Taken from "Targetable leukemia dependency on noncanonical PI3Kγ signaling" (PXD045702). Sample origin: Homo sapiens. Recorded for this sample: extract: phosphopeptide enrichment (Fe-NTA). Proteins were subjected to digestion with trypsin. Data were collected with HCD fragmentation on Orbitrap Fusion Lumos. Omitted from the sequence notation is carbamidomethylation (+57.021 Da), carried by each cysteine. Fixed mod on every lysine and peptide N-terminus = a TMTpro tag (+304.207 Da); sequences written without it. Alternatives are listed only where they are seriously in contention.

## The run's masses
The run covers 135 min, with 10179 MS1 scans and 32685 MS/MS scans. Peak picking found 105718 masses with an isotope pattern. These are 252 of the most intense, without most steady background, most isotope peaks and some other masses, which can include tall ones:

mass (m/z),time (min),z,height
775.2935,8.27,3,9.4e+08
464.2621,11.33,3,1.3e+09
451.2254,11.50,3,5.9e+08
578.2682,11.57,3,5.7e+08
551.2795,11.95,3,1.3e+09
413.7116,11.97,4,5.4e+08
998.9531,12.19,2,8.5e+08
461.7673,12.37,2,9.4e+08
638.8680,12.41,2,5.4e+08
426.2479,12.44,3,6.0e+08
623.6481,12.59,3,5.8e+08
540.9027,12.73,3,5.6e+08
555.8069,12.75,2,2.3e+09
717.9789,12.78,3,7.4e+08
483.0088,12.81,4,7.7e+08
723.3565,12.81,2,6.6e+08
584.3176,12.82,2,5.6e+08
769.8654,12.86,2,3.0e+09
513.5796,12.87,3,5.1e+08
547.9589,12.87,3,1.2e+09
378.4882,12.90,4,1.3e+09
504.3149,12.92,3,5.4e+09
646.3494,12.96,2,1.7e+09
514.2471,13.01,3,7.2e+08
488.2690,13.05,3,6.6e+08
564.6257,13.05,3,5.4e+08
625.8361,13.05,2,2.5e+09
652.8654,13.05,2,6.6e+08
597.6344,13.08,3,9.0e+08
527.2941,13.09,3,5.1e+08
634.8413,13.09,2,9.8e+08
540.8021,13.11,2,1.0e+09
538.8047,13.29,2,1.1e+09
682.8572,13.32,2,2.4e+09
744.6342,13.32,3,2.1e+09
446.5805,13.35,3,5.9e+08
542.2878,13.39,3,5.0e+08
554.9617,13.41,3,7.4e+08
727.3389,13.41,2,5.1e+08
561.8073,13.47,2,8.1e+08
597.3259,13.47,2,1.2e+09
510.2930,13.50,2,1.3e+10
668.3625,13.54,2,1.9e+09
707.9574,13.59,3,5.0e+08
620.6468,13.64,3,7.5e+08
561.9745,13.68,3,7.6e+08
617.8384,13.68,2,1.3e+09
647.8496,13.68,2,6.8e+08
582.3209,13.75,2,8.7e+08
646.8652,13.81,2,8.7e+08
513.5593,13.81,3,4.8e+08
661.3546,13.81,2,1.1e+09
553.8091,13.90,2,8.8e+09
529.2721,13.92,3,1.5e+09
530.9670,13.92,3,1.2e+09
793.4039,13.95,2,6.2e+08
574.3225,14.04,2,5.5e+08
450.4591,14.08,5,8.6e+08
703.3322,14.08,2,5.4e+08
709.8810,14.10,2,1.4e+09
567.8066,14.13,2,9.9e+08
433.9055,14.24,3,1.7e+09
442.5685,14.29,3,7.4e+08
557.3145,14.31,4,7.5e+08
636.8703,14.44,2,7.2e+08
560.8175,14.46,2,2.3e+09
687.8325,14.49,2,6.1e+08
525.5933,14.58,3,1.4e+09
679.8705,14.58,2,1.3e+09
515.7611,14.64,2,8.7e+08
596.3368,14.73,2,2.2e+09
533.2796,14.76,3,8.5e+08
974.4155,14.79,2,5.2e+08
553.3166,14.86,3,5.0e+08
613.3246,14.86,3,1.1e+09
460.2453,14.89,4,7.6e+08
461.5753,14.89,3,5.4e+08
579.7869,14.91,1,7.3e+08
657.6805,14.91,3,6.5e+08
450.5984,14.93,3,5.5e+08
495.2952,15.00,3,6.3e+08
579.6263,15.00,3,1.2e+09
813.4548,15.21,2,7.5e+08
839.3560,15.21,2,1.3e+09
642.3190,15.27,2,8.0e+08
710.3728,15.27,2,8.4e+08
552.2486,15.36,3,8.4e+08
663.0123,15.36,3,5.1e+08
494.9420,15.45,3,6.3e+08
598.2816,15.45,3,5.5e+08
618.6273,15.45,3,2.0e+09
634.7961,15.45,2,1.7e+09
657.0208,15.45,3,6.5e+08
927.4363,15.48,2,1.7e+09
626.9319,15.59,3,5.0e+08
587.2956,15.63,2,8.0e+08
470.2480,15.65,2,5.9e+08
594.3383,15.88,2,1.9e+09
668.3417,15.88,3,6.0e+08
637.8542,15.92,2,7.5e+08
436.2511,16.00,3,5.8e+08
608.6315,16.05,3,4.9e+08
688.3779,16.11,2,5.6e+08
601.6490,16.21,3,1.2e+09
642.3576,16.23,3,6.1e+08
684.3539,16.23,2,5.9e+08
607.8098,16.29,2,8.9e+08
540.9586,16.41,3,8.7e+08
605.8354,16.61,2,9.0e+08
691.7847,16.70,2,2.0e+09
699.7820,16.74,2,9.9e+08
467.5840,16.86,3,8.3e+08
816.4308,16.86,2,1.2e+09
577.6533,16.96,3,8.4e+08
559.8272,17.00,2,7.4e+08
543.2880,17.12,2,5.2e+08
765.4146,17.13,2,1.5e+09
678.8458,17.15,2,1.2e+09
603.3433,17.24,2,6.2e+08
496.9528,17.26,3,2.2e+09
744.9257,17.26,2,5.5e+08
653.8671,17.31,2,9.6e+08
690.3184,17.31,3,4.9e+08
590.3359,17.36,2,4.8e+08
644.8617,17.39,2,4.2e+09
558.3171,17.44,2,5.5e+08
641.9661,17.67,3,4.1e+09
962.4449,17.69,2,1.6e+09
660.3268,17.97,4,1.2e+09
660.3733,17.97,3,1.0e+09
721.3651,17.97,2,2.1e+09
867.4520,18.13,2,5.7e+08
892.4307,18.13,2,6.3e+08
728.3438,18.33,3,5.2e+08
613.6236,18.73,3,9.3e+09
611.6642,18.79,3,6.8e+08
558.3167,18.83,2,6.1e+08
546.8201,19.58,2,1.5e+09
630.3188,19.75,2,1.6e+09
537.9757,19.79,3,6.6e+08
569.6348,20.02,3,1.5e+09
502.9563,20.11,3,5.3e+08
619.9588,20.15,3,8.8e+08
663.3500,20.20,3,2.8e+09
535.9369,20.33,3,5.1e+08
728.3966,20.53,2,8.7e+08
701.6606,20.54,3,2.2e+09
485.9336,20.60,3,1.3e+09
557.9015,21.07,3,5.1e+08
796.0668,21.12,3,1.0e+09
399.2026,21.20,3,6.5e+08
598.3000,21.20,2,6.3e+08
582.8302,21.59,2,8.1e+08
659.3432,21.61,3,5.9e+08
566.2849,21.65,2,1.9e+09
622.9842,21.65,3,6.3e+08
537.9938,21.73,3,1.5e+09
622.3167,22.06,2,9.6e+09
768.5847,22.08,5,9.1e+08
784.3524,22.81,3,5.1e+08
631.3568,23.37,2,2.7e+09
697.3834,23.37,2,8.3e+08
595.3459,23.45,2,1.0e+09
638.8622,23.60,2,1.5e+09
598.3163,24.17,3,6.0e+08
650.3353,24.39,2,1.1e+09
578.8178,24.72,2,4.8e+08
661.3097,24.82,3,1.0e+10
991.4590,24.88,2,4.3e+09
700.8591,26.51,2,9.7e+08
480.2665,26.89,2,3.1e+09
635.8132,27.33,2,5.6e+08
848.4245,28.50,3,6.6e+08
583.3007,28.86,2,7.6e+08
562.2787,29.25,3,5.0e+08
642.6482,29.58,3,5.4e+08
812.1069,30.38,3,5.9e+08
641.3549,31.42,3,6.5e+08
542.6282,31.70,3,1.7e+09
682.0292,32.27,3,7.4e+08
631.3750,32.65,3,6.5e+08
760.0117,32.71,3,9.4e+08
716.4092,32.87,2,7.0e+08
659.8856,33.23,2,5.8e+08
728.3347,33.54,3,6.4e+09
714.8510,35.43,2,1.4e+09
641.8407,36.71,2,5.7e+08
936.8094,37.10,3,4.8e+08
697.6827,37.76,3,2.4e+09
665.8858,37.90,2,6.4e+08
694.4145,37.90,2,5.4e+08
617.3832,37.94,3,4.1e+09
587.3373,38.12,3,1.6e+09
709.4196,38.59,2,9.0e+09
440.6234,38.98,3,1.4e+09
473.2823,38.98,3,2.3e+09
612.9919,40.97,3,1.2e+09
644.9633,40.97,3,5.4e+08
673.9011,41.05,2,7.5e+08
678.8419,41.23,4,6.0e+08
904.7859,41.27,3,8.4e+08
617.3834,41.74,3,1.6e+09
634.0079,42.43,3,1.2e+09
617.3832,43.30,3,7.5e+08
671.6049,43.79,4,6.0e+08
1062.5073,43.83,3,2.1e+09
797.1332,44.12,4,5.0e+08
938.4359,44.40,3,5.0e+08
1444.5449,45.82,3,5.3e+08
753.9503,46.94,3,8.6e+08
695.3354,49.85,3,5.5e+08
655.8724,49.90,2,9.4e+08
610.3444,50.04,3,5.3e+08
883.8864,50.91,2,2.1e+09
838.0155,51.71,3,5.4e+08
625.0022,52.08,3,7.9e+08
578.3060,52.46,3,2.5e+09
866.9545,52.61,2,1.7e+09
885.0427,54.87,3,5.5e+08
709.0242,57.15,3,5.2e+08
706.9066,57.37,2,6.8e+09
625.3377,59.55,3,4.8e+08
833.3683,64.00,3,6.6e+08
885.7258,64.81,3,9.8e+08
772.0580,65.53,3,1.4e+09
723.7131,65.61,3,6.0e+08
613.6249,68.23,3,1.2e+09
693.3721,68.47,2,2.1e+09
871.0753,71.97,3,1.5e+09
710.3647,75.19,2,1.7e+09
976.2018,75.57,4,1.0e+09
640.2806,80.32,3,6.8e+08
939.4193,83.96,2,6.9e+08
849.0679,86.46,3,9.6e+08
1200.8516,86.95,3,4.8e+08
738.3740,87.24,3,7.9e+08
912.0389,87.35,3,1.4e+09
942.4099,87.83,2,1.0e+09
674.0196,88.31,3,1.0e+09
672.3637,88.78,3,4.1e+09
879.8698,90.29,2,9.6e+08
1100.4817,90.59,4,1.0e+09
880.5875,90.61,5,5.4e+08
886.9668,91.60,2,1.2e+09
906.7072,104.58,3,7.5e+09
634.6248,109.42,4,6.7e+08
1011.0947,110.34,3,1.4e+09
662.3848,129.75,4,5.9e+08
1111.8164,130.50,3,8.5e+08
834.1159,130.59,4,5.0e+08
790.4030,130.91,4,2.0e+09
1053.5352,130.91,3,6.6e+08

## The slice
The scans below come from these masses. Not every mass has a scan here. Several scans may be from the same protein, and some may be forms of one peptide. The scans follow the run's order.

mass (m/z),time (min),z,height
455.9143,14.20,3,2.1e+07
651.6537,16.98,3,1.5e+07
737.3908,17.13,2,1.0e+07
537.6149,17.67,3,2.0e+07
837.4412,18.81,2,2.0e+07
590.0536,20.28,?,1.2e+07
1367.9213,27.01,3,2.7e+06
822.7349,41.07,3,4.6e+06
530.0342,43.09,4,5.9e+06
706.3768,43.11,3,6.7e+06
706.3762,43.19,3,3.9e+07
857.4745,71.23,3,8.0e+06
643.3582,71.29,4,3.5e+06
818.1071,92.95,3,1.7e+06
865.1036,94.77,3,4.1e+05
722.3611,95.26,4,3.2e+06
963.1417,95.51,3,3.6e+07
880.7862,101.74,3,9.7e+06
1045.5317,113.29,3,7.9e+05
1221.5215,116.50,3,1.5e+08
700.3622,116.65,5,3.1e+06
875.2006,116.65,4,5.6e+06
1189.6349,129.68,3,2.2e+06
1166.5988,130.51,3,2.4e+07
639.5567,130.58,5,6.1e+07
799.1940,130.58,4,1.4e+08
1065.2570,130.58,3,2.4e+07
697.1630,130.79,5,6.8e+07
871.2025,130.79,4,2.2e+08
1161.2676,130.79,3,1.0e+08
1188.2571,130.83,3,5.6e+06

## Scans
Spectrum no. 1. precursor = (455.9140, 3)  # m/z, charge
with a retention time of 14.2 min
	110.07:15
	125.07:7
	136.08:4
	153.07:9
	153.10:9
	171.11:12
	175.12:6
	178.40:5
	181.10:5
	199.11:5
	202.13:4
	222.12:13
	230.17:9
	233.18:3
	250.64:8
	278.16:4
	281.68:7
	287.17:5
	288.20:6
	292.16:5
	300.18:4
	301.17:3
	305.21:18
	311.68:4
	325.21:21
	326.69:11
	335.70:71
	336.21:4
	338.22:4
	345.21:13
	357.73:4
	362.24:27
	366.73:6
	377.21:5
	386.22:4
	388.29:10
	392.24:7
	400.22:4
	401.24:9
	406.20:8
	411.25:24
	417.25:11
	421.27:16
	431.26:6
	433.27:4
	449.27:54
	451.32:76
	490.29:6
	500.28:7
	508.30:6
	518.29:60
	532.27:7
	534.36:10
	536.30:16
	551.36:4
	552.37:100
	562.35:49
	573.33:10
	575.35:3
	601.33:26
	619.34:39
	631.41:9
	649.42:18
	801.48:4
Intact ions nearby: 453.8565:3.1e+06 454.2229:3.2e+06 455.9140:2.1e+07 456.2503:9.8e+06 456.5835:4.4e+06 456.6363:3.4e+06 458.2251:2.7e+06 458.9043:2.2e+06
Candidate peptides:
  GSST(ph)PTK (secure)
Source protein: C-Jun-amino-terminal kinase-interacting protein 4 (SPAG9, O60271)
Fragment annotation:
- y2+, 552.37
- y1+, 451.32
- b3-H2O+, 518.29
- b2+, 449.27
- b4-H3PO4+, 619.34
- b1+, 362.24
- y3++, 325.21
- y3+, 649.42
- tag ion, 305.21
- a2+, 421.27
- b3+, 536.30
- int PT-CO, 171.11
- y2-H2O+, 534.36
- y3-H2O+, 631.41
- b2-H2O+, 431.26
- a3+, 508.30
- y4-H3PO4++, 366.73
- int PT-H2O, 181.10
- int PT, 199.11

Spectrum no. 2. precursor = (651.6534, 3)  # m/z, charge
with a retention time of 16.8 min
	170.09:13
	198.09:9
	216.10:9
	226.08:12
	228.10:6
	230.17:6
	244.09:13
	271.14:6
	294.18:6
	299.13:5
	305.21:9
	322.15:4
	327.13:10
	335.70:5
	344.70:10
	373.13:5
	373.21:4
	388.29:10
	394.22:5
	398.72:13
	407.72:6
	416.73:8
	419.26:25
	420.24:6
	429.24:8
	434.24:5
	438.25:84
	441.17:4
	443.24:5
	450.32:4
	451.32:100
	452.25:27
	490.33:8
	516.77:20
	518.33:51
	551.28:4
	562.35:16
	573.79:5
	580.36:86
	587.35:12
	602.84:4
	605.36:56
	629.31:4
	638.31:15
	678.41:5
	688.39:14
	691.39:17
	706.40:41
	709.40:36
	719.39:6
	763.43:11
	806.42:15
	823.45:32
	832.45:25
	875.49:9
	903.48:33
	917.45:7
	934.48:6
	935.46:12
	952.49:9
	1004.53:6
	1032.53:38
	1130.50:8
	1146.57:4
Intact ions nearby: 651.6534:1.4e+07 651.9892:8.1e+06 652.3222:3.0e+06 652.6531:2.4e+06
Candidate peptides:
  NVSTGS(ph)AENEEK (probable)
Source protein: C-Jun-amino-terminal kinase-interacting protein 4 (SPAG9, O60271)
Fragment annotation:
- y1+, 451.32
- y2+, 580.36
- b3+, 605.36
- b2+, 518.33
- b4+, 706.40
- b8-H3PO4+, 1032.53
- y3+, 709.40
- b7-H3PO4+, 903.48
- y4+, 823.45
- b6-H3PO4+, 832.45
- b1+, 419.26
- y3-H2O+, 691.39
- y2-H2O+, 562.35
- y4-NH3+, 806.42
- b4-H2O+, 688.39
- int EN, 244.09
- y5-NH3+, 935.46
- b3-H2O+, 587.35
- int EN-H2O, 226.08
- b5+, 763.43
- tag ion, 305.21
- int EN-CO, 216.10
- y5+, 952.49
- a2+, 490.33
- b8+, 1130.50
- y5-H2O+, 934.48
- a4+, 678.41
- int ENE, 373.13
- b9-H3PO4+, 1146.57

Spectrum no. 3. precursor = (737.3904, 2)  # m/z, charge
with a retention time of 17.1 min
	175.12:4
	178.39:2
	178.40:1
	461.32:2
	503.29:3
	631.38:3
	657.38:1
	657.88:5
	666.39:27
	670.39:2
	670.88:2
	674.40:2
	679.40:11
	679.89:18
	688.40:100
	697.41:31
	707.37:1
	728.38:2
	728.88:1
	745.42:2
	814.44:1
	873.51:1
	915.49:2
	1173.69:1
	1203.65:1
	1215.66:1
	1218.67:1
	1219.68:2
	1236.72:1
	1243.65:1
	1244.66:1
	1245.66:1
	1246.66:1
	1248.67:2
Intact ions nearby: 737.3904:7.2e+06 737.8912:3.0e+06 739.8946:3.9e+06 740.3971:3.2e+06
Candidate peptides:
  RTS(ph)IETNIR (probable)
  RT(ph)SIETNIR (outside chance)
These differ only in where the modification sits.
Source protein: POU domain, class 2, transcription factor 1 (POU2F1, P14859) (or a close relative)
Fragment annotation (best match):
- precursor-H3PO4++, 688.40
- y1+, 175.12
- y4+, 503.29
- b3-H3PO4+, 631.38
- y6+, 745.42
- precursor-H2O++, 728.38
- b1+, 461.32
- y8-H3PO4+, 915.49
- precursor-NH3++, 728.88
- y7-H3PO4+, 814.44
- b5-H3PO4+, 873.51

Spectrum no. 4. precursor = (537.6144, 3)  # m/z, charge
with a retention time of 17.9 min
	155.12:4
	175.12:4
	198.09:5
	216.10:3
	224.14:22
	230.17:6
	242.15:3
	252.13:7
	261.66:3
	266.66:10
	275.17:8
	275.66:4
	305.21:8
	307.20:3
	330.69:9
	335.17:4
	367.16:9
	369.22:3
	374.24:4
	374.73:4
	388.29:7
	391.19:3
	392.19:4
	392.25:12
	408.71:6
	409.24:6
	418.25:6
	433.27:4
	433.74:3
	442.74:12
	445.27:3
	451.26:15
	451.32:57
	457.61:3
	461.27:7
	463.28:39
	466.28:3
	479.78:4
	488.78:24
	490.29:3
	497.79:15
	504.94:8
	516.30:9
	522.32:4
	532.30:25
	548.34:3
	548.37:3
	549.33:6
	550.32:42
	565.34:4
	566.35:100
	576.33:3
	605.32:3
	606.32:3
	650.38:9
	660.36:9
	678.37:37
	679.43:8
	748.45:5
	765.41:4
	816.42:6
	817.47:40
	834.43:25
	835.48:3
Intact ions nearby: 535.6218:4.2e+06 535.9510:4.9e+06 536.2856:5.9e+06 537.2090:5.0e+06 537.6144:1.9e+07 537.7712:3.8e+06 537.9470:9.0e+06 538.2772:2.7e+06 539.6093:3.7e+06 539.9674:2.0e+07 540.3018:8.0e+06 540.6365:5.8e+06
Candidate peptides:
  SASQSS(ph)LDK (secure)
Source protein: C-Jun-amino-terminal kinase-interacting protein 4 (SPAG9, O60271)
Fragment annotation:
- y2+, 566.35
- y1+, 451.32
- b3+, 550.32
- b2+, 463.28
- b4+, 678.37
- b3-H2O+, 532.30
- b6-H3PO4+, 834.43
- b1+, 392.25
- b4-H2O+, 660.36
- a4+, 650.38
- tag ion, 305.21
- y3+, 679.43
- y5-H3PO4++, 418.25
- y4-H3PO4+, 748.45
- int SQ-H2O, 198.09
- b5+, 765.41
- y4-H3PO4++, 374.73
- a3+, 522.32
- y2-H2O+, 548.34
- b2-H2O+, 445.27
- int SQ, 216.10
- y5-H3PO4+, 835.48

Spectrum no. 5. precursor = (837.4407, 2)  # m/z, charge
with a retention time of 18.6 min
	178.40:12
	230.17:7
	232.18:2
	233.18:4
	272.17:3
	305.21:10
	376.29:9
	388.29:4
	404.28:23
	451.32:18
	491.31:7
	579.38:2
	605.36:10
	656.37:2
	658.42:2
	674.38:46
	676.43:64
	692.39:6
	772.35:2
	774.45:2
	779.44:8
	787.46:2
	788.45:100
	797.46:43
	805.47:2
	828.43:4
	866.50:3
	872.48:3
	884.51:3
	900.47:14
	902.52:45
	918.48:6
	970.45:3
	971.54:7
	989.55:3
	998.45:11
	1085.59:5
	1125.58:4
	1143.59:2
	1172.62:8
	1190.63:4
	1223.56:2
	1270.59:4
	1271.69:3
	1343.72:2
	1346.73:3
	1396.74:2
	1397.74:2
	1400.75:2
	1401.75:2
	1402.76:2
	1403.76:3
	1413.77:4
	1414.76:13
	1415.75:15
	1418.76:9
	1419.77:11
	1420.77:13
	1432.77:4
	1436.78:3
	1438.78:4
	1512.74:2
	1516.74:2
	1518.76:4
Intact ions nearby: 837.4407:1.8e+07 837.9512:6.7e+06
Candidate peptides:
  VSNS(ph)PEPQK (secure)
Source protein: C-Jun-amino-terminal kinase-interacting protein 4 (SPAG9, O60271)
Fragment annotation:
- precursor-H3PO4++, 788.45
- y3+, 676.43
- b4-H3PO4+, 674.38
- y5+, 902.52
- b1+, 404.28
- y1+, 451.32
- b6-H3PO4+, 900.47
- b6+, 998.45
- b3+, 605.36
- tag ion, 305.21
- a1+, 376.29
- y8-H3PO4+, 1172.62
- y6-H3PO4+, 971.54
- b2+, 491.31
- y7-H3PO4+, 1085.59
- precursor-H2O++, 828.43
- b8-H3PO4+, 1125.58
- y8+, 1270.59
- y5-H2O+, 884.51
- a6+, 970.45
- y4-H2O+, 787.46
- b8+, 1223.56
- y4+, 805.47
- y2+, 579.38
- b4+, 772.35
- y3-H2O+, 658.42

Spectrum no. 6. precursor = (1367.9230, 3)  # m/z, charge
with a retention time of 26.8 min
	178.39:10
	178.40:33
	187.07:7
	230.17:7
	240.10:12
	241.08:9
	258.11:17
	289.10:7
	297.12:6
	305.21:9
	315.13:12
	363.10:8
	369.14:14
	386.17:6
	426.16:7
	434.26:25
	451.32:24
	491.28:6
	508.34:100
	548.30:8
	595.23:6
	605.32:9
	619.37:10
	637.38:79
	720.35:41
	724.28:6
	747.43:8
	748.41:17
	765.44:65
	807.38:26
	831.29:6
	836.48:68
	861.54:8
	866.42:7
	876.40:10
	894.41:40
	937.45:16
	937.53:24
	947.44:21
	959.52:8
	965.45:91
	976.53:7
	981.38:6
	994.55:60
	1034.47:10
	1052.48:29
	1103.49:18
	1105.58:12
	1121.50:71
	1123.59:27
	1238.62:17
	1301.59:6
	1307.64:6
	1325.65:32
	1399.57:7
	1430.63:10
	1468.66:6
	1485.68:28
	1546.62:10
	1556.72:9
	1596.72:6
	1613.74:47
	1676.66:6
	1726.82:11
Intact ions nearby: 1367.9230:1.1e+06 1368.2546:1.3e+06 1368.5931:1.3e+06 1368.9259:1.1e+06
Candidate peptides:
  EGGGDSSASS(ph)PTEEEQEQGEIGACSDEGTAQEGK (secure)
Source protein: MARCKS-related protein (MARCKSL1, P49006)
Fragment annotation:
- y2+, 508.34
- b8+, 965.45
- y3+, 637.38
- b10-H3PO4+, 1121.50
- y5+, 836.48
- y4+, 765.44
- y7+, 994.55
- y13+, 1613.74
- b5+, 720.35
- b7+, 894.41
- y10+, 1325.65
- b9+, 1052.48
- y11+, 1485.68
- y8+, 1123.59
- b6+, 807.38
- b1+, 434.26
- y6+, 937.53
- y1+, 451.32
- b8-H2O+, 947.44
- y9+, 1238.62
- y4-NH3+, 748.41
- int EQ, 258.11
- a8+, 937.45
- int EQG, 315.13
- y8-H2O+, 1105.58
- int EQ-H2O, 240.10
- y14+, 1726.82
- y3-H2O+, 619.37
- b13+, 1546.62
- b7-H2O+, 876.40
- b9-H2O+, 1034.47
- y12+, 1556.72
- tag ion, 305.21
- b4+, 605.32
- int CSD, 363.10
- y4-H2O+, 747.43
- b3+, 548.30
- int GAC, 289.10
- b12-H2O+, 1399.57
- y7-H2O+, 976.53
- a7+, 866.42
- int GE, 187.07
- b2+, 491.28
- int EQG-H2O, 297.12
- y10-H2O+, 1307.64
- y11-NH3+, 1468.66
- int QEQ, 386.17

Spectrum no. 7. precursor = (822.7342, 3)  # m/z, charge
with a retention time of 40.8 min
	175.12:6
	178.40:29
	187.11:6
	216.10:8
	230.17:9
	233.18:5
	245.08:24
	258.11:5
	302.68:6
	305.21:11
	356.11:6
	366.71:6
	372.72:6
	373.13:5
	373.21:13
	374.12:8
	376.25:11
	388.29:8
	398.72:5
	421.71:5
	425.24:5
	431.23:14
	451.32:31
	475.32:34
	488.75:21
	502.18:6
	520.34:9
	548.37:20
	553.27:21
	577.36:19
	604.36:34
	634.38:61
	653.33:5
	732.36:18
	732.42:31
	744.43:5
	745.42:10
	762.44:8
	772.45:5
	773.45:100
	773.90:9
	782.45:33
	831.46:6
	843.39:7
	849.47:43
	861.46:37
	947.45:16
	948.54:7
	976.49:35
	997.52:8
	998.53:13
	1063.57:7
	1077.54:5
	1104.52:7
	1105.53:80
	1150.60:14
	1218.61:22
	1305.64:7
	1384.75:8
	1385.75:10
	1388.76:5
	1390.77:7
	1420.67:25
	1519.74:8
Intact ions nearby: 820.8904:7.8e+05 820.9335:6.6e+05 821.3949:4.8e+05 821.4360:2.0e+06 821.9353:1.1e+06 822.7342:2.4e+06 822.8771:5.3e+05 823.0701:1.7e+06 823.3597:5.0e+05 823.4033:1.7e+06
Candidate peptides:
  AVEQEDELSDVSQGGS(ph)K (secure)
Source protein: C-Jun-amino-terminal kinase-interacting protein 4 (SPAG9, O60271)
Fragment annotation:
- b7+, 1105.53
- y4-H3PO4+, 634.38
- y6-H3PO4+, 849.47
- b5+, 861.46
- b6+, 976.49
- b3+, 604.36
- b2+, 475.32
- b4+, 732.42
- y1+, 451.32
- b10+, 1420.67
- int ED, 245.08
- b8+, 1218.61
- y3-H3PO4+, 577.36
- y4+, 732.36
- y6+, 947.45
- y9-H3PO4+, 1150.60
- b1+, 376.25
- tag ion, 305.21
- y2-H3PO4+, 520.34
- b11+, 1519.74
- int SQ, 216.10
- y5-H3PO4+, 762.44
- int EDE, 374.12
- y8-H3PO4+, 1063.57
- b9+, 1305.64
- y5-NH3+, 843.39
- y7-H3PO4+, 948.54
- int EDE-H2O, 356.11
- int EQED, 502.18
- int VS, 187.11
- int QED, 373.13
- y6-H3PO4++, 425.24
- y5-H2O++, 421.71
- a7+, 1077.54
- int EQ, 258.11

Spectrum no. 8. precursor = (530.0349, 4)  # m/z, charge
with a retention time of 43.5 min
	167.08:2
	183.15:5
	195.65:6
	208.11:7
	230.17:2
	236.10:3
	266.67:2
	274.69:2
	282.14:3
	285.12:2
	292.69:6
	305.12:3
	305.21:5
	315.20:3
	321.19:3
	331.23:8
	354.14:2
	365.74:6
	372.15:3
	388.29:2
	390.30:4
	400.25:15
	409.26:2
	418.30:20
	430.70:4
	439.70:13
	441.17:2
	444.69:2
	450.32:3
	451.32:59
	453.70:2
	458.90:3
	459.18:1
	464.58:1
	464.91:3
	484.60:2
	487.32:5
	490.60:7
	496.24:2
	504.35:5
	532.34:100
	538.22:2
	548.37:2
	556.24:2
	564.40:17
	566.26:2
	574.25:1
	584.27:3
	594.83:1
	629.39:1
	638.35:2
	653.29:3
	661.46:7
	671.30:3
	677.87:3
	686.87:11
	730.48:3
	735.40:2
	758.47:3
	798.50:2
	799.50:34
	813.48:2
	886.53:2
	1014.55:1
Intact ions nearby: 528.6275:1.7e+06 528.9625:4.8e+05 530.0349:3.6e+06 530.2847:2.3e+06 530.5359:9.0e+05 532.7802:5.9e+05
Candidate peptides:
  INPPSSGGTSSS(ph)PIK (probable)
Source protein: POU domain, class 2, transcription factor 1 (POU2F1, P14859)
Fragment annotation:
- b2+, 532.34
- y1+, 451.32
- b1+, 418.30
- y2+, 564.40
- y3++, 331.23
- y3+, 661.46
- y4-H3PO4++, 365.74
- a2+, 504.35
- tag ion, 305.21
- a1+, 390.30
- y4-H3PO4+, 730.48
- int PPS, 282.14
- b5+, 813.48
- y5-H3PO4++, 409.26
- b3+, 629.39
- b8+, 1014.55

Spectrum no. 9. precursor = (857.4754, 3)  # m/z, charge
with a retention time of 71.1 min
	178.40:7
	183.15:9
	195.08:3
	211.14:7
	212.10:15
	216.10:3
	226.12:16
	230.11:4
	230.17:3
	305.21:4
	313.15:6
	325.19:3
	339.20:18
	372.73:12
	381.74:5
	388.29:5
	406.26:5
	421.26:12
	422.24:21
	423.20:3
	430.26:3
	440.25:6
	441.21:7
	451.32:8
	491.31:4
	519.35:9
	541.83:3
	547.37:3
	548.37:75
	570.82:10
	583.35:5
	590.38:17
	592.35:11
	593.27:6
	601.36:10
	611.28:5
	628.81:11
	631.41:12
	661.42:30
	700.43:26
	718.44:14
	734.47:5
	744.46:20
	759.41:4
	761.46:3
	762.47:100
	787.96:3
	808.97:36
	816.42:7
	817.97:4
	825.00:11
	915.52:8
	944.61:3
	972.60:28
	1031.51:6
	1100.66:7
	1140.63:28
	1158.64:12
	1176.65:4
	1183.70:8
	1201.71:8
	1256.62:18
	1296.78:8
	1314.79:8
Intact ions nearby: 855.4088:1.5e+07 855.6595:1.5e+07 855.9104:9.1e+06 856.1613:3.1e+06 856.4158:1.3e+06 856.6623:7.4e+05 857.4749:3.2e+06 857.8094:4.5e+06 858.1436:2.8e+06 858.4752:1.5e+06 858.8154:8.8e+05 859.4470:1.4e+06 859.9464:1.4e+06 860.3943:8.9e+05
Candidate peptides:
  TIAATPIQTLPQSQST(ph)PK (probable)
Source protein: POU domain, class 2, transcription factor 1 (POU2F1, P14859)
Fragment annotation:
- b5+, 762.47
- y2+, 548.37
- b4+, 661.42
- b7+, 972.60
- b5-H2O+, 744.46
- y8+, 1256.62
- int PIQ, 339.20
- b3+, 590.38
- int PQ, 226.12
- int QT-H2O, 212.10
- y4-H3PO4+, 718.44
- y8-H3PO4+, 1158.64
- y3-H3PO4+, 631.41
- y8++, 628.81
- b2+, 519.35
- int PI-CO, 183.15
- b9-H2O+, 1183.70
- y1+, 451.32
- b10-H2O+, 1296.78
- b10+, 1314.79
- b9+, 1201.71
- int PQSQ, 441.21
- b8+, 1100.66
- int PI, 211.14
- y4+, 816.42
- int TPIQ, 440.25
- int PQS, 313.15
- y6+, 1031.51
- b1+, 406.26
- a5+, 734.47
- tag ion, 305.21
- int QT, 230.11
- a7+, 944.61
- int QS, 216.10

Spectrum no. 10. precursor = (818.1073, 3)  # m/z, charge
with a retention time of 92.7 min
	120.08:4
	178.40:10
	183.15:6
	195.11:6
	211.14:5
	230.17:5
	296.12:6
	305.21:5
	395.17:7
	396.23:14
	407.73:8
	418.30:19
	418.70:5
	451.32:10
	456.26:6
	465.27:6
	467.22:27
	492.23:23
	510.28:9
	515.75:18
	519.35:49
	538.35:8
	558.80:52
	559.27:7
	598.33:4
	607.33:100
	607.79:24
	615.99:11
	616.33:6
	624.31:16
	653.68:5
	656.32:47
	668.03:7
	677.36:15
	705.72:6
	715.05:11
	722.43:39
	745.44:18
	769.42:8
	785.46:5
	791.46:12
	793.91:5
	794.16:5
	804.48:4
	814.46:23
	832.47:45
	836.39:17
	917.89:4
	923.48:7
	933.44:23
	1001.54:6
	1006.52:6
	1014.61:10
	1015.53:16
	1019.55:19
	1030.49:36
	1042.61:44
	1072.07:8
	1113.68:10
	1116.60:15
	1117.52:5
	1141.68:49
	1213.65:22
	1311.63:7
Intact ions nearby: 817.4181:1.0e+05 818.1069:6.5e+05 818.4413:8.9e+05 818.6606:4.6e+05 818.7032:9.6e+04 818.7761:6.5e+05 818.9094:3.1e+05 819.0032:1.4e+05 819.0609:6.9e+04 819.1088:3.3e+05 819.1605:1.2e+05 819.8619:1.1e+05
Candidate peptides:
  LTPESPIVPPPMS(ph)PSSK (secure)
Source protein: Isoform 2B of Cytoplasmic dynein 1 intermediate chain 2 (DYNC1I2, Q13409-2)
Fragment annotation:
- y9-H3PO4++, 607.33
- y8-H3PO4++, 558.80
- b2+, 519.35
- b8+, 1141.68
- y9++, 656.32
- b5+, 832.47
- b7+, 1042.61
- y4+, 722.43
- y8++, 607.79
- b5-H2O+, 814.46
- y9-H3PO4+, 1213.65
- b1+, 418.30
- y7-H3PO4+, 1019.55
- b4+, 745.44
- y8-H3PO4+, 1116.60
- y5-H3PO4++, 396.23
- y5-H3PO4+, 791.46
- y1+, 451.32
- a8+, 1113.68
- a7+, 1014.61
- y7-H3PO4++, 510.28
- y2+, 538.35
- y7++, 559.27
- y9+, 1311.63
- int PP, 195.11
- int PI-CO, 183.15
- tag ion, 305.21
- int PI, 211.14
- y7+, 1117.52
- a5+, 804.48

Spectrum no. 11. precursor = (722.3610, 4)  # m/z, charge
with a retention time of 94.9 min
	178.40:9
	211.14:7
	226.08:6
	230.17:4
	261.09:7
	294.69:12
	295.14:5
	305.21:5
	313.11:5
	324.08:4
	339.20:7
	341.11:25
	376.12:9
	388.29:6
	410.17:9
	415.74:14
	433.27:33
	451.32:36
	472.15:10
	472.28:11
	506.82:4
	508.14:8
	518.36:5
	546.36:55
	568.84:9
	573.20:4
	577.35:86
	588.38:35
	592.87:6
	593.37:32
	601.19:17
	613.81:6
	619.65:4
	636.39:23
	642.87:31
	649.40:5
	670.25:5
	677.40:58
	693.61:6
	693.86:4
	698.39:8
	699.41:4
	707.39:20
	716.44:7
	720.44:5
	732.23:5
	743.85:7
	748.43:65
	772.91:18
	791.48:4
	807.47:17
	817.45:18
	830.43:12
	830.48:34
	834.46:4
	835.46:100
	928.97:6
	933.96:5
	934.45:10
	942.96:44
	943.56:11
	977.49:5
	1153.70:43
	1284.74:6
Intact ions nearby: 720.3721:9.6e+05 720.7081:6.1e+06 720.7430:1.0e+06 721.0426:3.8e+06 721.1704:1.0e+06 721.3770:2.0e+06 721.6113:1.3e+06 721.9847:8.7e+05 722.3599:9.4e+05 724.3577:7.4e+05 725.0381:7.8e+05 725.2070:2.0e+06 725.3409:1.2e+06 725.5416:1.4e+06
Candidate peptides:
  QLMASPS(ph)QDMEMPLINQHK (probable)
Source protein: Tyrosine-protein kinase transmembrane receptor ROR2 (ROR2, Q01974)
Fragment annotation:
- b5+, 835.46
- y7++, 577.35
- b4+, 748.43
- b3+, 677.40
- b2+, 546.36
- y7+, 1153.70
- y1+, 451.32
- y2+, 588.38
- y4+, 830.48
- b1+, 433.27
- y8++, 642.87
- y9++, 707.39
- y10++, 772.91
- b5-H2O+, 817.45
- a5+, 807.47
- y4++, 415.74
- y11++, 830.43
- y2++, 294.69
- y5++, 472.28
- y5+, 943.56
- y7-NH3++, 568.84
- int DME, 376.12
- int PS(ph)QD, 508.14
- y9-H2O++, 698.39
- int PL, 211.14
- int ME, 261.09
- y3+, 716.44
- y13-H3PO4++, 928.97
- y8+, 1284.74
- y14-H3PO4++, 977.49
- tag ion, 305.21
- a3+, 649.40
- a4+, 720.44
- a2+, 518.36
- y3-NH3+, 699.41

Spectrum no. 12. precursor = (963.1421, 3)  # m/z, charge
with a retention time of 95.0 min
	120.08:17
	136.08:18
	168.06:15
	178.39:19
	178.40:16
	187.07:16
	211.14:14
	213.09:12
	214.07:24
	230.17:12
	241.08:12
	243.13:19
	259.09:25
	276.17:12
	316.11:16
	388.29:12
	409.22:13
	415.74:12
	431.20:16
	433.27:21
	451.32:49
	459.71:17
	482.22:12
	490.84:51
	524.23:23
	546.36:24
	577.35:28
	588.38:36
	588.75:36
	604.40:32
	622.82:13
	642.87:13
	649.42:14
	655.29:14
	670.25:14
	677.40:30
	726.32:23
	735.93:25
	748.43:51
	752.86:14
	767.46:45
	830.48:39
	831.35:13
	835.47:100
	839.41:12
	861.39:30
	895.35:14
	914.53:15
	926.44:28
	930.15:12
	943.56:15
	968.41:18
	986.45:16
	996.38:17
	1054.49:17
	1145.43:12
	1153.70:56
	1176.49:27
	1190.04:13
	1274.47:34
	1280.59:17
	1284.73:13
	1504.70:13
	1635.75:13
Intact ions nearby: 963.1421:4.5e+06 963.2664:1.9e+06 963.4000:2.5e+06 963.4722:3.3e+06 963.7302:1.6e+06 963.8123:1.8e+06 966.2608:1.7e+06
Candidate peptides:
  QLMASPS(ph)QDMEMPLINQHK isolated at M+1 (probable)
  QLMAS(ph)PSQDMEMPLINQHK isolated at M+1 (outside chance)
These differ only in where the modification sits.
Source protein: Tyrosine-protein kinase transmembrane receptor ROR2 (ROR2, Q01974)
Fragment annotation (best match):
- b5+, 835.47
- y7+, 1153.70
- b4+, 748.43
- y1+, 451.32
- y4+, 830.48
- y2+, 588.38
- b3+, 677.40
- y7++, 577.35
- b2+, 546.36
- b1+, 433.27
- y5+, 943.56
- b12-H3PO4+, 1635.75
- b11-H3PO4+, 1504.70
- y8++, 642.87
- y8+, 1284.73
- precursor-H3PO4+++, 930.15
- y4++, 415.74

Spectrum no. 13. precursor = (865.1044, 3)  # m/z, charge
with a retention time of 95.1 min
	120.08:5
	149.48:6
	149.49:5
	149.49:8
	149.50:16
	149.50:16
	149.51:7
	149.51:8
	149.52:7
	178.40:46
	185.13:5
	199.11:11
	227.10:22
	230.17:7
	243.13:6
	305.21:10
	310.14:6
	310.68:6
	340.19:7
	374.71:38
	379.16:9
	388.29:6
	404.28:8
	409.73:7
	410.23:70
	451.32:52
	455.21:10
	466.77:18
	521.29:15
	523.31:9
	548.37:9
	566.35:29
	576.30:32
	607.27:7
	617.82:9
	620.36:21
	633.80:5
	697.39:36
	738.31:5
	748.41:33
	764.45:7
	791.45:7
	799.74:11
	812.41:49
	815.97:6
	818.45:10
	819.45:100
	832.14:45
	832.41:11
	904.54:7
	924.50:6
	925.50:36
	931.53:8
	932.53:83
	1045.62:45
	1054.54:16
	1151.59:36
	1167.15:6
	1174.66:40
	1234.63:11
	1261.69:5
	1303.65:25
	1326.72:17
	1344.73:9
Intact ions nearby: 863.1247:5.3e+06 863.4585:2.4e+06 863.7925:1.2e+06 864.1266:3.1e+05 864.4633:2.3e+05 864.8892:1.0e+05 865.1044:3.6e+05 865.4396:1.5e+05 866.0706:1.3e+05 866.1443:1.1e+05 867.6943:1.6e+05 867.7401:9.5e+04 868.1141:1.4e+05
Candidate peptides:
  SEVQAIIEST(ph)PELDMDK (secure)
Source protein: C-Jun-amino-terminal kinase-interacting protein 4 (SPAG9, O60271)
Fragment annotation:
- b5+, 819.45
- b6+, 932.53
- y1+, 451.32
- y4+, 812.41
- b7+, 1045.62
- b8+, 1174.66
- y3+, 697.39
- y5+, 925.50
- y7+, 1151.59
- b4+, 748.41
- y7++, 576.30
- y2+, 566.35
- int PE, 227.10
- b3+, 620.36
- y6+, 1054.54
- b2+, 521.29
- int PE-CO, 199.11
- y8-H3PO4+, 1234.63
- tag ion, 305.21
- int PELD, 455.21
- b10-H3PO4+, 1344.73
- y8-H3PO4++, 617.82
- a6+, 904.54
- a5+, 791.45
- int PEL, 340.19
- int IE, 243.13
- int AI, 185.13
- b9+, 1261.69

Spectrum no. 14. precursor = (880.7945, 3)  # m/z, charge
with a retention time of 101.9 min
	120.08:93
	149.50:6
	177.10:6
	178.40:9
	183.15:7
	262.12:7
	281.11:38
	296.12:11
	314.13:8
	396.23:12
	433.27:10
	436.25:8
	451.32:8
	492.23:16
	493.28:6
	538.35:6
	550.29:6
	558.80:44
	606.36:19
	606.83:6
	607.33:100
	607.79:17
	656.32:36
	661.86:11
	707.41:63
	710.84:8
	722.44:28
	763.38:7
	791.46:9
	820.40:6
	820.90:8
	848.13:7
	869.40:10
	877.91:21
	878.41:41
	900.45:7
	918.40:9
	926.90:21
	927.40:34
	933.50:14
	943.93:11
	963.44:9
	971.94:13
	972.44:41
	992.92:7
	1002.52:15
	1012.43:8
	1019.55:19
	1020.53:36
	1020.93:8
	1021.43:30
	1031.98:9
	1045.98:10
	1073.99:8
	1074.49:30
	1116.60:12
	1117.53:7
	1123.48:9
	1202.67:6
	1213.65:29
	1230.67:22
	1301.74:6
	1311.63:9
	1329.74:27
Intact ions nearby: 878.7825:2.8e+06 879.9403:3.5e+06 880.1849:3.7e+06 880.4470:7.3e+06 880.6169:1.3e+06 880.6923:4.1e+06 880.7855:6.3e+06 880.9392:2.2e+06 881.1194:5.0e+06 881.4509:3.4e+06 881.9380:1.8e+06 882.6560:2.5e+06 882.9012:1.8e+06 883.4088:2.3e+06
Compared with scan 10, the neutral mass is about 188.06 Da heavier. The peaks in common include that scan's y1+, y2+, y4+, y7+, y8++, y9+ and y9++. Shifted by that mass: that scan's b1+ to 606.36 (b3+ here), b2+ to 707.41 (b4+ here), b4+ to 933.50 (b6+ here), b5+ to 1020.53 (b7+ here), b7+ to 1230.67 (b9+ here).
Candidate peptides:
  MGLTPESPIVPPPMS(ph)PSSK (secure)
Source protein: Isoform 2B of Cytoplasmic dynein 1 intermediate chain 2 (DYNC1I2, Q13409-2)
Fragment annotation:
- y9-H3PO4++, 607.33
- b4+, 707.41
- y8-H3PO4++, 558.80
- y9++, 656.32
- b7+, 1020.53
- y9-H3PO4+, 1213.65
- y4+, 722.44
- b10+, 1329.74
- b9+, 1230.67
- y7-H3PO4+, 1019.55
- b3+, 606.36
- y8++, 607.79
- b7-H2O+, 1002.52
- b6+, 933.50
- y5-H3PO4++, 396.23
- y8-H3PO4+, 1116.60
- int PES-H2O, 296.12
- y5-H3PO4+, 791.46
- y9+, 1311.63
- b1+, 436.25
- y1+, 451.32
- int PES, 314.13
- y7+, 1117.53
- precursor-H3PO4+++, 848.13
- b2+, 493.28
- y2+, 538.35
- a10+, 1301.74
- a9+, 1202.67

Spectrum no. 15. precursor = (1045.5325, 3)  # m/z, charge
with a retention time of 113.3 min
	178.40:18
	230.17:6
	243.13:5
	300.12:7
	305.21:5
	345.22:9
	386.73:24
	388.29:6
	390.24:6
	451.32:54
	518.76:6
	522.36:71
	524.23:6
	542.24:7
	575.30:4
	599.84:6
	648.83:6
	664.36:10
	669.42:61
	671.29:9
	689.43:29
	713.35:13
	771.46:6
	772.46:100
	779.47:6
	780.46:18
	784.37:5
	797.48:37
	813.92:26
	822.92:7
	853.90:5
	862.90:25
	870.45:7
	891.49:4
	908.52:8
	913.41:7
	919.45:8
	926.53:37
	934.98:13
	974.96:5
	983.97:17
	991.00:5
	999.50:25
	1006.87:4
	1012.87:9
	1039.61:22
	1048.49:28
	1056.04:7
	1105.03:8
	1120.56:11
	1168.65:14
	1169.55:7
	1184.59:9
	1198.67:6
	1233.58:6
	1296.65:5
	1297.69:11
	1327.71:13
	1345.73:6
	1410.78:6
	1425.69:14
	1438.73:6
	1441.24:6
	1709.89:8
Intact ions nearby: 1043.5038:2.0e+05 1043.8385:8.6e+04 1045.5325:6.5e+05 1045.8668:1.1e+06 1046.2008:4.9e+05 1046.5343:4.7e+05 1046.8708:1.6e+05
Candidate peptides:
  RIDT(ph)PSLEEPSDLEELEQFAK (probable)
Source protein: POU domain, class 2, transcription factor 1 (POU2F1, P14859)
Fragment annotation:
- b4-H3PO4+, 772.46
- y2+, 522.36
- y3+, 669.42
- y1+, 451.32
- y4+, 797.48
- y5+, 926.53
- b3+, 689.43
- b15++, 1048.49
- b12-H3PO4++, 813.92
- b15-H3PO4++, 999.50
- b12++, 862.90
- b4-H3PO4++, 386.73
- y6+, 1039.61
- y4-NH3+, 780.46
- b14++, 983.97
- b9+, 1425.69
- y7+, 1168.65
- b9++, 713.35
- b14-H3PO4++, 934.98
- b9-H3PO4+, 1327.71
- y8+, 1297.69
- b17-H3PO4++, 1120.56
- b9-H3PO4++, 664.36
- int PSDLEE, 671.29
- b18-H3PO4++, 1184.59
- precursor-H3PO4+++, 1012.87
- b3++, 345.22
- y5-H2O+, 908.52
- b16++, 1105.03
- b13++, 919.45
- y12+, 1709.89
- int PSD, 300.12
- b16-H3PO4++, 1056.04
- int PSDLE, 542.24
- b17++, 1169.55
- b8-H3PO4++, 599.84
- y9+, 1410.78
- b8++, 648.83
- y4-H2O+, 779.47
- b8-H3PO4+, 1198.67
- b6-H2O++, 518.76
- b18++, 1233.58
- tag ion, 305.21
- int LE, 243.13
- b12-H2O++, 853.90
- b8+, 1296.65
- b14-H2O++, 974.96
- b7-H2O++, 575.30

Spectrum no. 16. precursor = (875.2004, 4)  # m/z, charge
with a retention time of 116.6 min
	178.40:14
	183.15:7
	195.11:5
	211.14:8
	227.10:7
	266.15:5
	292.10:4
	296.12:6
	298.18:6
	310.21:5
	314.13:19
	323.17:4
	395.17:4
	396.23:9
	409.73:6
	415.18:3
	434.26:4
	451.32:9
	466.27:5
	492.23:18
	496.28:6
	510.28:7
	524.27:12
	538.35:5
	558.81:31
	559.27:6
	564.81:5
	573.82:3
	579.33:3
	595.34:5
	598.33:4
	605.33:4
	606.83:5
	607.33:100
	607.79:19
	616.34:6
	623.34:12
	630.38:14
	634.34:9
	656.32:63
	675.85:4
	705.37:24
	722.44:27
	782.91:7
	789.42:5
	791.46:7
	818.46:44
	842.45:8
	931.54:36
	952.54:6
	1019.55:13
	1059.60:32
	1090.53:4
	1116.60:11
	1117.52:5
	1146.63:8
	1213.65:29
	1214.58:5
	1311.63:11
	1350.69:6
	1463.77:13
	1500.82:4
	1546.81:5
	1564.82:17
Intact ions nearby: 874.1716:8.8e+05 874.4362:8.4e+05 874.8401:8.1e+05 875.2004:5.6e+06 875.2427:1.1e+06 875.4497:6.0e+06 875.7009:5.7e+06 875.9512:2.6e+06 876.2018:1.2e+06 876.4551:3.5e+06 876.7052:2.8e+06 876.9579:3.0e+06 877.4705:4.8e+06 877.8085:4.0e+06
Against scan 14, the neutral mass is about 857.41 Da heavier. The peaks in common include scan 14's y1+, y2+, y4+, y7+, y8++, y9+ and y9++. Moved by the same mass: scan 14's b2+ to 1350.69 (b10+ here), b3+ to 1463.77 (b11+ here), b4+ to 1564.82 (b12+ here).
Candidate peptides:
  EAEALLQSM(ox)GLTPESPIVPPPMS(ph)PSSK (secure)
Source protein: Isoform 2B of Cytoplasmic dynein 1 intermediate chain 2 (DYNC1I2, Q13409-2)
Fragment annotation:
- y9-H3PO4++, 607.33
- y9++, 656.32
- b5+, 818.46
- b6+, 931.54
- b7+, 1059.60
- y8-H3PO4++, 558.81
- y9-H3PO4+, 1213.65
- y4+, 722.44
- b4+, 705.37
- int PES, 314.13
- y8++, 607.79
- b12+, 1564.82
- y7-H3PO4+, 1019.55
- b11+, 1463.77
- int PESPIV, 623.34
- int PESPI, 524.27
- y9+, 1311.63
- y8-H3PO4+, 1116.60
- b3+, 634.34
- y1+, 451.32
- y5-H3PO4++, 396.23
- b8+, 1146.63
- int PI, 211.14
- y7-H3PO4++, 510.28
- int PE, 227.10
- int PI-CO, 183.15
- y5-H3PO4+, 791.46
- int SPI, 298.18
- y7++, 559.27
- b10+, 1350.69
- int PES-H2O, 296.12
- int PP, 195.11
- y2+, 538.35
- b12-H2O+, 1546.81
- int PIV, 310.21
- y7+, 1117.52
- y8+, 1214.58
- int SM(ox)G, 292.10
- b1+, 434.26
- b12-CH4SO+, 1500.82
- int TPES, 415.18

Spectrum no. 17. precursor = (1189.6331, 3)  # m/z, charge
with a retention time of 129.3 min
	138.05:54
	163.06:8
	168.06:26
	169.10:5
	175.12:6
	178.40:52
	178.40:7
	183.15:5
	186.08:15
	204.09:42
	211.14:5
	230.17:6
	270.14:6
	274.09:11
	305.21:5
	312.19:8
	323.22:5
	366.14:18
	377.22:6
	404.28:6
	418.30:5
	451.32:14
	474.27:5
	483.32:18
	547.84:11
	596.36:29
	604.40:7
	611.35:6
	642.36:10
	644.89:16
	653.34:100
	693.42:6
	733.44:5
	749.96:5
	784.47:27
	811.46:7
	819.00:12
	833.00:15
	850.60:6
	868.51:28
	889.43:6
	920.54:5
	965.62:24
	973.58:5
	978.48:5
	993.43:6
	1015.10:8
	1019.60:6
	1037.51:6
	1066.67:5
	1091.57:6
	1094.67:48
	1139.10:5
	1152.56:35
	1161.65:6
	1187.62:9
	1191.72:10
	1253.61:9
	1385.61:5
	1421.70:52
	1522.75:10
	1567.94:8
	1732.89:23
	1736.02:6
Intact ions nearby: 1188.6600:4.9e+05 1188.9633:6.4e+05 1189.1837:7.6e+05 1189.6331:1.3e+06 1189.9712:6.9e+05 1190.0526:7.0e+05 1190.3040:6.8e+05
Candidate peptides: unassigned

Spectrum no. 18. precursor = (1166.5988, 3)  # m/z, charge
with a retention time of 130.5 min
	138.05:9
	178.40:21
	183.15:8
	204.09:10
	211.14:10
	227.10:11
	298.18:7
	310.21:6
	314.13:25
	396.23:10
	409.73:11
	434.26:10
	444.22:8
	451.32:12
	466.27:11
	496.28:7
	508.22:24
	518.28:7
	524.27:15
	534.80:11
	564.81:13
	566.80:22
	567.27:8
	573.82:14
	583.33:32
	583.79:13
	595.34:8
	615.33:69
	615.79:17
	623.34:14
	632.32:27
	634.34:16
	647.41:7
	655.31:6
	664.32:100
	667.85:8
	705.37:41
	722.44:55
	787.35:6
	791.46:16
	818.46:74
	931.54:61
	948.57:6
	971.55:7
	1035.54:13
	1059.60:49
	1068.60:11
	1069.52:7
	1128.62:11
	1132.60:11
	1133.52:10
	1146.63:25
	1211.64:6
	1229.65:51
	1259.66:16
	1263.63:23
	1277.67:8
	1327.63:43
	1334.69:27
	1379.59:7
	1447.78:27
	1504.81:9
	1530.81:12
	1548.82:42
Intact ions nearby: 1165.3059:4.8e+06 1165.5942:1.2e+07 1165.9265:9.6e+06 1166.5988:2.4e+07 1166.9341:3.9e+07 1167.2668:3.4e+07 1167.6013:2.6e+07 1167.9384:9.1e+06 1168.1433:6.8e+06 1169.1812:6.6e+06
The same neutral mass as scan 16, at another charge, but 14 min later. A modification may sit on another residue here, which would move the fragments between the two sites. Shared peaks include that scan's b3+, b4+, b5+, b6+, b7+, b8+, y1+ and y4+.
Candidate peptides:
  EAEALLQSMGLTPESPIVPPPM(ox)S(ph)PSSK (secure)
Source protein: Isoform 2B of Cytoplasmic dynein 1 intermediate chain 2 (DYNC1I2, Q13409-2)
Fragment annotation:
- y9++, 664.32
- b5+, 818.46
- y9-H3PO4++, 615.33
- b6+, 931.54
- y4+, 722.44
- y9-H3PO4+, 1229.65
- b7+, 1059.60
- y9+, 1327.63
- b12+, 1548.82
- b4+, 705.37
- b11+, 1447.78
- b10+, 1334.69
- y9-CH4SO++, 632.32
- b8+, 1146.63
- int PES, 314.13
- y9-CH4SO+, 1263.63
- y8-H3PO4++, 566.80
- y8++, 615.79
- b3+, 634.34
- b9-H2O+, 1259.66
- y5-H3PO4+, 791.46
- int PESPI, 524.27
- int PESPIV, 623.34
- y7-H3PO4+, 1035.54
- y8-CH4SO++, 583.79
- y1+, 451.32
- b12-H2O+, 1530.81
- b8-H2O+, 1128.62
- y8-H3PO4+, 1132.60
- int PE, 227.10
- int PI, 211.14
- y5-H3PO4++, 396.23
- b1+, 434.26
- y7+, 1133.52
- y7++, 567.27
- b9+, 1277.67
- int PI-CO, 183.15
- y7-CH4SO+, 1069.52
- y7-H3PO4++, 518.28
- int SPI, 298.18
- int PIV, 310.21
- y9-H2O++, 655.31

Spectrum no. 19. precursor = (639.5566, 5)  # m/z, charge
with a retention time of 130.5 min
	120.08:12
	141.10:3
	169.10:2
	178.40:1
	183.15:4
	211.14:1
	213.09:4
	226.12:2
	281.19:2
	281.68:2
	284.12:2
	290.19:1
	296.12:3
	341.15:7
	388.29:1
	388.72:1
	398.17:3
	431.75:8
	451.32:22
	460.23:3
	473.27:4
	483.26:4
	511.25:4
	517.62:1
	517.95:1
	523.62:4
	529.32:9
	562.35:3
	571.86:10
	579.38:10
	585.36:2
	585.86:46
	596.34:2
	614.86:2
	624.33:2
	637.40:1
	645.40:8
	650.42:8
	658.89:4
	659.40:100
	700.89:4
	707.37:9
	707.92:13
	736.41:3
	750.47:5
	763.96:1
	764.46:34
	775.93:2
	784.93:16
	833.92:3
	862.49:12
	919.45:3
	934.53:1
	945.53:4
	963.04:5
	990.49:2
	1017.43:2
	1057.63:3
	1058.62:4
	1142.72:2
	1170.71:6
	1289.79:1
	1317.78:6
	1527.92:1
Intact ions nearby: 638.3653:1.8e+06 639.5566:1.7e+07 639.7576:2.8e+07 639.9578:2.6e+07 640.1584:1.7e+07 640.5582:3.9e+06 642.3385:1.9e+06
Candidate peptides:
  ERPISLGIFPLPAGDGLLT(ph)PDAQK (secure)
Source protein: C-Jun-amino-terminal kinase-interacting protein 4 (SPAG9, O60271)
Fragment annotation:
- b9++, 659.40
- b8++, 585.86
- b11++, 764.46
- y1+, 451.32
- y13-H3PO4++, 784.93
- b10++, 707.92
- imm(F), 120.08
- y5+, 862.49
- y2+, 579.38
- b7++, 529.32
- y3+, 650.42
- y5++, 431.75
- int PAGD, 341.15
- b8+, 1170.71
- b9+, 1317.78
- b16++, 963.04
- int PAGDGL, 511.25
- y6-H3PO4+, 945.53
- y11-H3PO4++, 700.89
- int PD, 213.09
- y7-H3PO4+, 1058.62
- y6-H3PO4++, 473.27
- int PI-CO, 183.15
- y2-NH3+, 562.35
- y12-H3PO4++, 736.41
- b7+, 1057.63
- y13++, 833.92
- int PAGDG, 398.17
- int PA-CO, 141.10
- int PA, 169.10
- y9-H3PO4++, 614.86
- int PAG, 226.12
- a8+, 1142.72
- y2-NH3++, 281.68
- int PDA, 284.12
- a9+, 1289.79
- b11+, 1527.92
- b15++, 934.53
- int PI, 211.14
- y2++, 290.19

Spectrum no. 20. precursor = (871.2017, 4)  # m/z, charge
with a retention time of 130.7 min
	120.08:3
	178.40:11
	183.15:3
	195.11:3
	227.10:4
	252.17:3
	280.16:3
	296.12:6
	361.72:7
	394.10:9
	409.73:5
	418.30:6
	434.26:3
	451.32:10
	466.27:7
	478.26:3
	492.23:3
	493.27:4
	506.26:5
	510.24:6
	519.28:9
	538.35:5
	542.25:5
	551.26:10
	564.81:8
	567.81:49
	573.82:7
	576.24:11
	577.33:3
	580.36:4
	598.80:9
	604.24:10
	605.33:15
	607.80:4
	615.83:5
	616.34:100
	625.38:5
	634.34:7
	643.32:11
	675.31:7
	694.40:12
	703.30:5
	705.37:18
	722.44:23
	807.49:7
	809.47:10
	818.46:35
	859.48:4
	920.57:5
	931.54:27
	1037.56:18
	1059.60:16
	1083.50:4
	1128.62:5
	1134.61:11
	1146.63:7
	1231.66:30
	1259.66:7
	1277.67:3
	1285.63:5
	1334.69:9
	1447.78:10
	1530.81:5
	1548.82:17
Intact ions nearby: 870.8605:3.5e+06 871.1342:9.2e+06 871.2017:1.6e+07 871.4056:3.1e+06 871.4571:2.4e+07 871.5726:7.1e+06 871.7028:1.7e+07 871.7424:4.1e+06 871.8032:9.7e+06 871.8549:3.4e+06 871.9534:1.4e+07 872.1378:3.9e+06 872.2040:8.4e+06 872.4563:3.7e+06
Compared with scan 16, this peptide measures about 15.99 Da lighter. Shared peaks include scan 16's b4+, b5+, b6+, b7+, b8+, y1+, y2+ and y4+. Moved by the same mass: scan 16's b10+ to 1334.69, b11+ to 1447.78, b12+ to 1548.82.
Candidate peptides:
  EAEALLQSMGLTPES(ph)PIVPPPMSPSSK (probable)
Source protein: Isoform 2B of Cytoplasmic dynein 1 intermediate chain 2 (DYNC1I2, Q13409-2)
Fragment annotation:
- y9++, 616.34
- y8++, 567.81
- b5+, 818.46
- y9+, 1231.66
- b6+, 931.54
- y4+, 722.44
- b4+, 705.37
- y7+, 1037.56
- b12+, 1548.82
- b7+, 1059.60
- y8+, 1134.61
- y1+, 451.32
- int PES(ph)PI, 604.24
- b11+, 1447.78
- y5+, 809.47
- y7++, 519.28
- int PES(ph), 394.10
- b10+, 1334.69
- b8+, 1146.63
- b9-H2O+, 1259.66
- b3+, 634.34
- y4++, 361.72
- int PPPMS, 510.24
- int PES(ph)PIV, 703.30
- b8-H2O+, 1128.62
- b12-H2O+, 1530.81
- y3+, 625.38
- y2+, 538.35
- int PE, 227.10
- int PP, 195.11
- b1+, 434.26
- b9+, 1277.67

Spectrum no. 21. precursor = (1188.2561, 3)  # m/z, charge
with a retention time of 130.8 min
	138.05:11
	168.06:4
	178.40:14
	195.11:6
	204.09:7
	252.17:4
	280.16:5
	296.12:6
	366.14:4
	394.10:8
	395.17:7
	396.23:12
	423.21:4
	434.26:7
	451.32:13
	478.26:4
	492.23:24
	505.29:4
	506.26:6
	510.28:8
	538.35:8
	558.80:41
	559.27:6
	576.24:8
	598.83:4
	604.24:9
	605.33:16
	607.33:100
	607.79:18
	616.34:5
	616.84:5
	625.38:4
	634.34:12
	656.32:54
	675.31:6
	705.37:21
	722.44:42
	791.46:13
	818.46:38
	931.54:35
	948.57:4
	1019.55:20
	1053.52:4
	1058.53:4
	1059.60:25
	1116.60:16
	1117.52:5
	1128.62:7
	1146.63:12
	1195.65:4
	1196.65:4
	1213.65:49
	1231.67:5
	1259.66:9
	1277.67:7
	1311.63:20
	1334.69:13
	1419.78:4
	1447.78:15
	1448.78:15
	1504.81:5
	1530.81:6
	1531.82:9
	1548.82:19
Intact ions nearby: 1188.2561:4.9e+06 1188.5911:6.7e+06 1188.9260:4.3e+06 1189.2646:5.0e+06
Candidate peptides:
  EAEALLQSMGLTPES(ph)PIVPPPMS(ph)PSSK isolated at M+1 (secure)
Source protein: Isoform 2B of Cytoplasmic dynein 1 intermediate chain 2 (DYNC1I2, Q13409-2)
Fragment annotation:
- y9-H3PO4++, 607.33
- y9++, 656.32
- y9-H3PO4+, 1213.65
- y4+, 722.44
- y8-H3PO4++, 558.80
- b5+, 818.46
- b6+, 931.54
- b7+, 1059.60
- b4+, 705.37
- y7-H3PO4+, 1019.55
- y9+, 1311.63
- b12+, 1548.82
- y8++, 607.79
- y8-H3PO4+, 1116.60
- b11+ iso1, 1448.78
- b11+, 1447.78
- y1+, 451.32
- b10+, 1334.69
- y5-H3PO4+, 791.46
- b8+, 1146.63
- y5-H3PO4++, 396.23
- b3+, 634.34
- int PES(ph)PI, 604.24
- b9-H2O+, 1259.66
- b12-H2O+ iso1, 1531.82
- int PES(ph), 394.10
- y7-H3PO4++, 510.28
- y2+, 538.35
- b9+, 1277.67
- b8-H2O+, 1128.62
- b1+, 434.26
- b12-H2O+, 1530.81
- int PP, 195.11
- y7++, 559.27
- y7+, 1117.52
- y3+, 625.38
- b2+, 505.29
- int PPPM, 423.21
- a11+, 1419.78

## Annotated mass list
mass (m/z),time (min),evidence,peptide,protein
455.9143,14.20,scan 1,GSST(ph)PTK,SPAG9
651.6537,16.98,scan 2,NVSTGS(ph)AENEEK,SPAG9
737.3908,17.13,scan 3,RTS(ph)IETNIR (site uncertain),POU2F1 (or a close relative)
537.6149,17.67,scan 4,SASQSS(ph)LDK,SPAG9
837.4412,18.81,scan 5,VSNS(ph)PEPQK,SPAG9
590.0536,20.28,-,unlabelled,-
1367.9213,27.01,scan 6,EGGGDSSASS(ph)PTEEEQEQGEIGACSDEGTAQEGK,MARCKSL1
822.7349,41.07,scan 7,AVEQEDELSDVSQGGS(ph)K,SPAG9
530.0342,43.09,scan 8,INPPSSGGTSSS(ph)PIK,POU2F1
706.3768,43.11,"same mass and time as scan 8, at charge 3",INPPSSGGTSSS(ph)PIK,POU2F1
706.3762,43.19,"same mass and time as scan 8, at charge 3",INPPSSGGTSSS(ph)PIK,POU2F1
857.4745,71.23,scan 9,TIAATPIQTLPQSQST(ph)PK,POU2F1
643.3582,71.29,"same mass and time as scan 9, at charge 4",TIAATPIQTLPQSQST(ph)PK,POU2F1
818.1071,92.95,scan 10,LTPESPIVPPPMS(ph)PSSK,DYNC1I2
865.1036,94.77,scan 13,SEVQAIIEST(ph)PELDMDK,SPAG9
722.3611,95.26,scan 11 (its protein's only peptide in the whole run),QLMASPS(ph)QDMEMPLINQHK,ROR2 (rests on one peptide)
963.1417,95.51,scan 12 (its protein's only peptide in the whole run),QLMASPS(ph)QDMEMPLINQHK isolated at M+1 (site uncertain),ROR2 (rests on one peptide)
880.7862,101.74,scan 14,MGLTPESPIVPPPMS(ph)PSSK,DYNC1I2
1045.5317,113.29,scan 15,RIDT(ph)PSLEEPSDLEELEQFAK,POU2F1
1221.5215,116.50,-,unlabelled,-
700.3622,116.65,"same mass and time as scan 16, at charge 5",EAEALLQSM(ox)GLTPESPIVPPPMS(ph)PSSK,DYNC1I2
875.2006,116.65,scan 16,EAEALLQSM(ox)GLTPESPIVPPPMS(ph)PSSK,DYNC1I2
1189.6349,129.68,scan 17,unlabelled,-
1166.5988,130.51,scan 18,EAEALLQSMGLTPESPIVPPPM(ox)S(ph)PSSK,DYNC1I2
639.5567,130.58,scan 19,ERPISLGIFPLPAGDGLLT(ph)PDAQK,SPAG9
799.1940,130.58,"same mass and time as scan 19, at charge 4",ERPISLGIFPLPAGDGLLT(ph)PDAQK,SPAG9
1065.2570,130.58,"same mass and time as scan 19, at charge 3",ERPISLGIFPLPAGDGLLT(ph)PDAQK,SPAG9
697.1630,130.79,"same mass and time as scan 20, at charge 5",EAEALLQSMGLTPES(ph)PIVPPPMSPSSK,DYNC1I2
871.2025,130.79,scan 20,EAEALLQSMGLTPES(ph)PIVPPPMSPSSK,DYNC1I2
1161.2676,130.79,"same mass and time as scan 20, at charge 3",EAEALLQSMGLTPES(ph)PIVPPPMSPSSK,DYNC1I2
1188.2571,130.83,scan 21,EAEALLQSMGLTPES(ph)PIVPPPMS(ph)PSSK isolated at M+1,DYNC1I2

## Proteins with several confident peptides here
- Scans 1, 2, 4, 5, 7, 13 and 19: 7 peptides of C-Jun-amino-terminal kinase-interacting protein 4 (SPAG9, O60271). These scans cover residues 199-222, 248-273, 327-355, 362-368 and 728-736 of its 1321 residues.
- Scans 3, 8, 9 and 15: 4 peptides of POU domain, class 2, transcription factor 1 (POU2F1, P14859). These scans cover residues 255-293, 383-391 and 437-451 of its 743 residues. 1 of the peptides could also come from a close relative.
- Scans 10, 14, 16, 18, 20 and 21: 3 peptides of Isoform 2B of Cytoplasmic dynein 1 intermediate chain 2 (DYNC1I2, Q13409-2). These scans cover residues 59-85 of its 632 residues.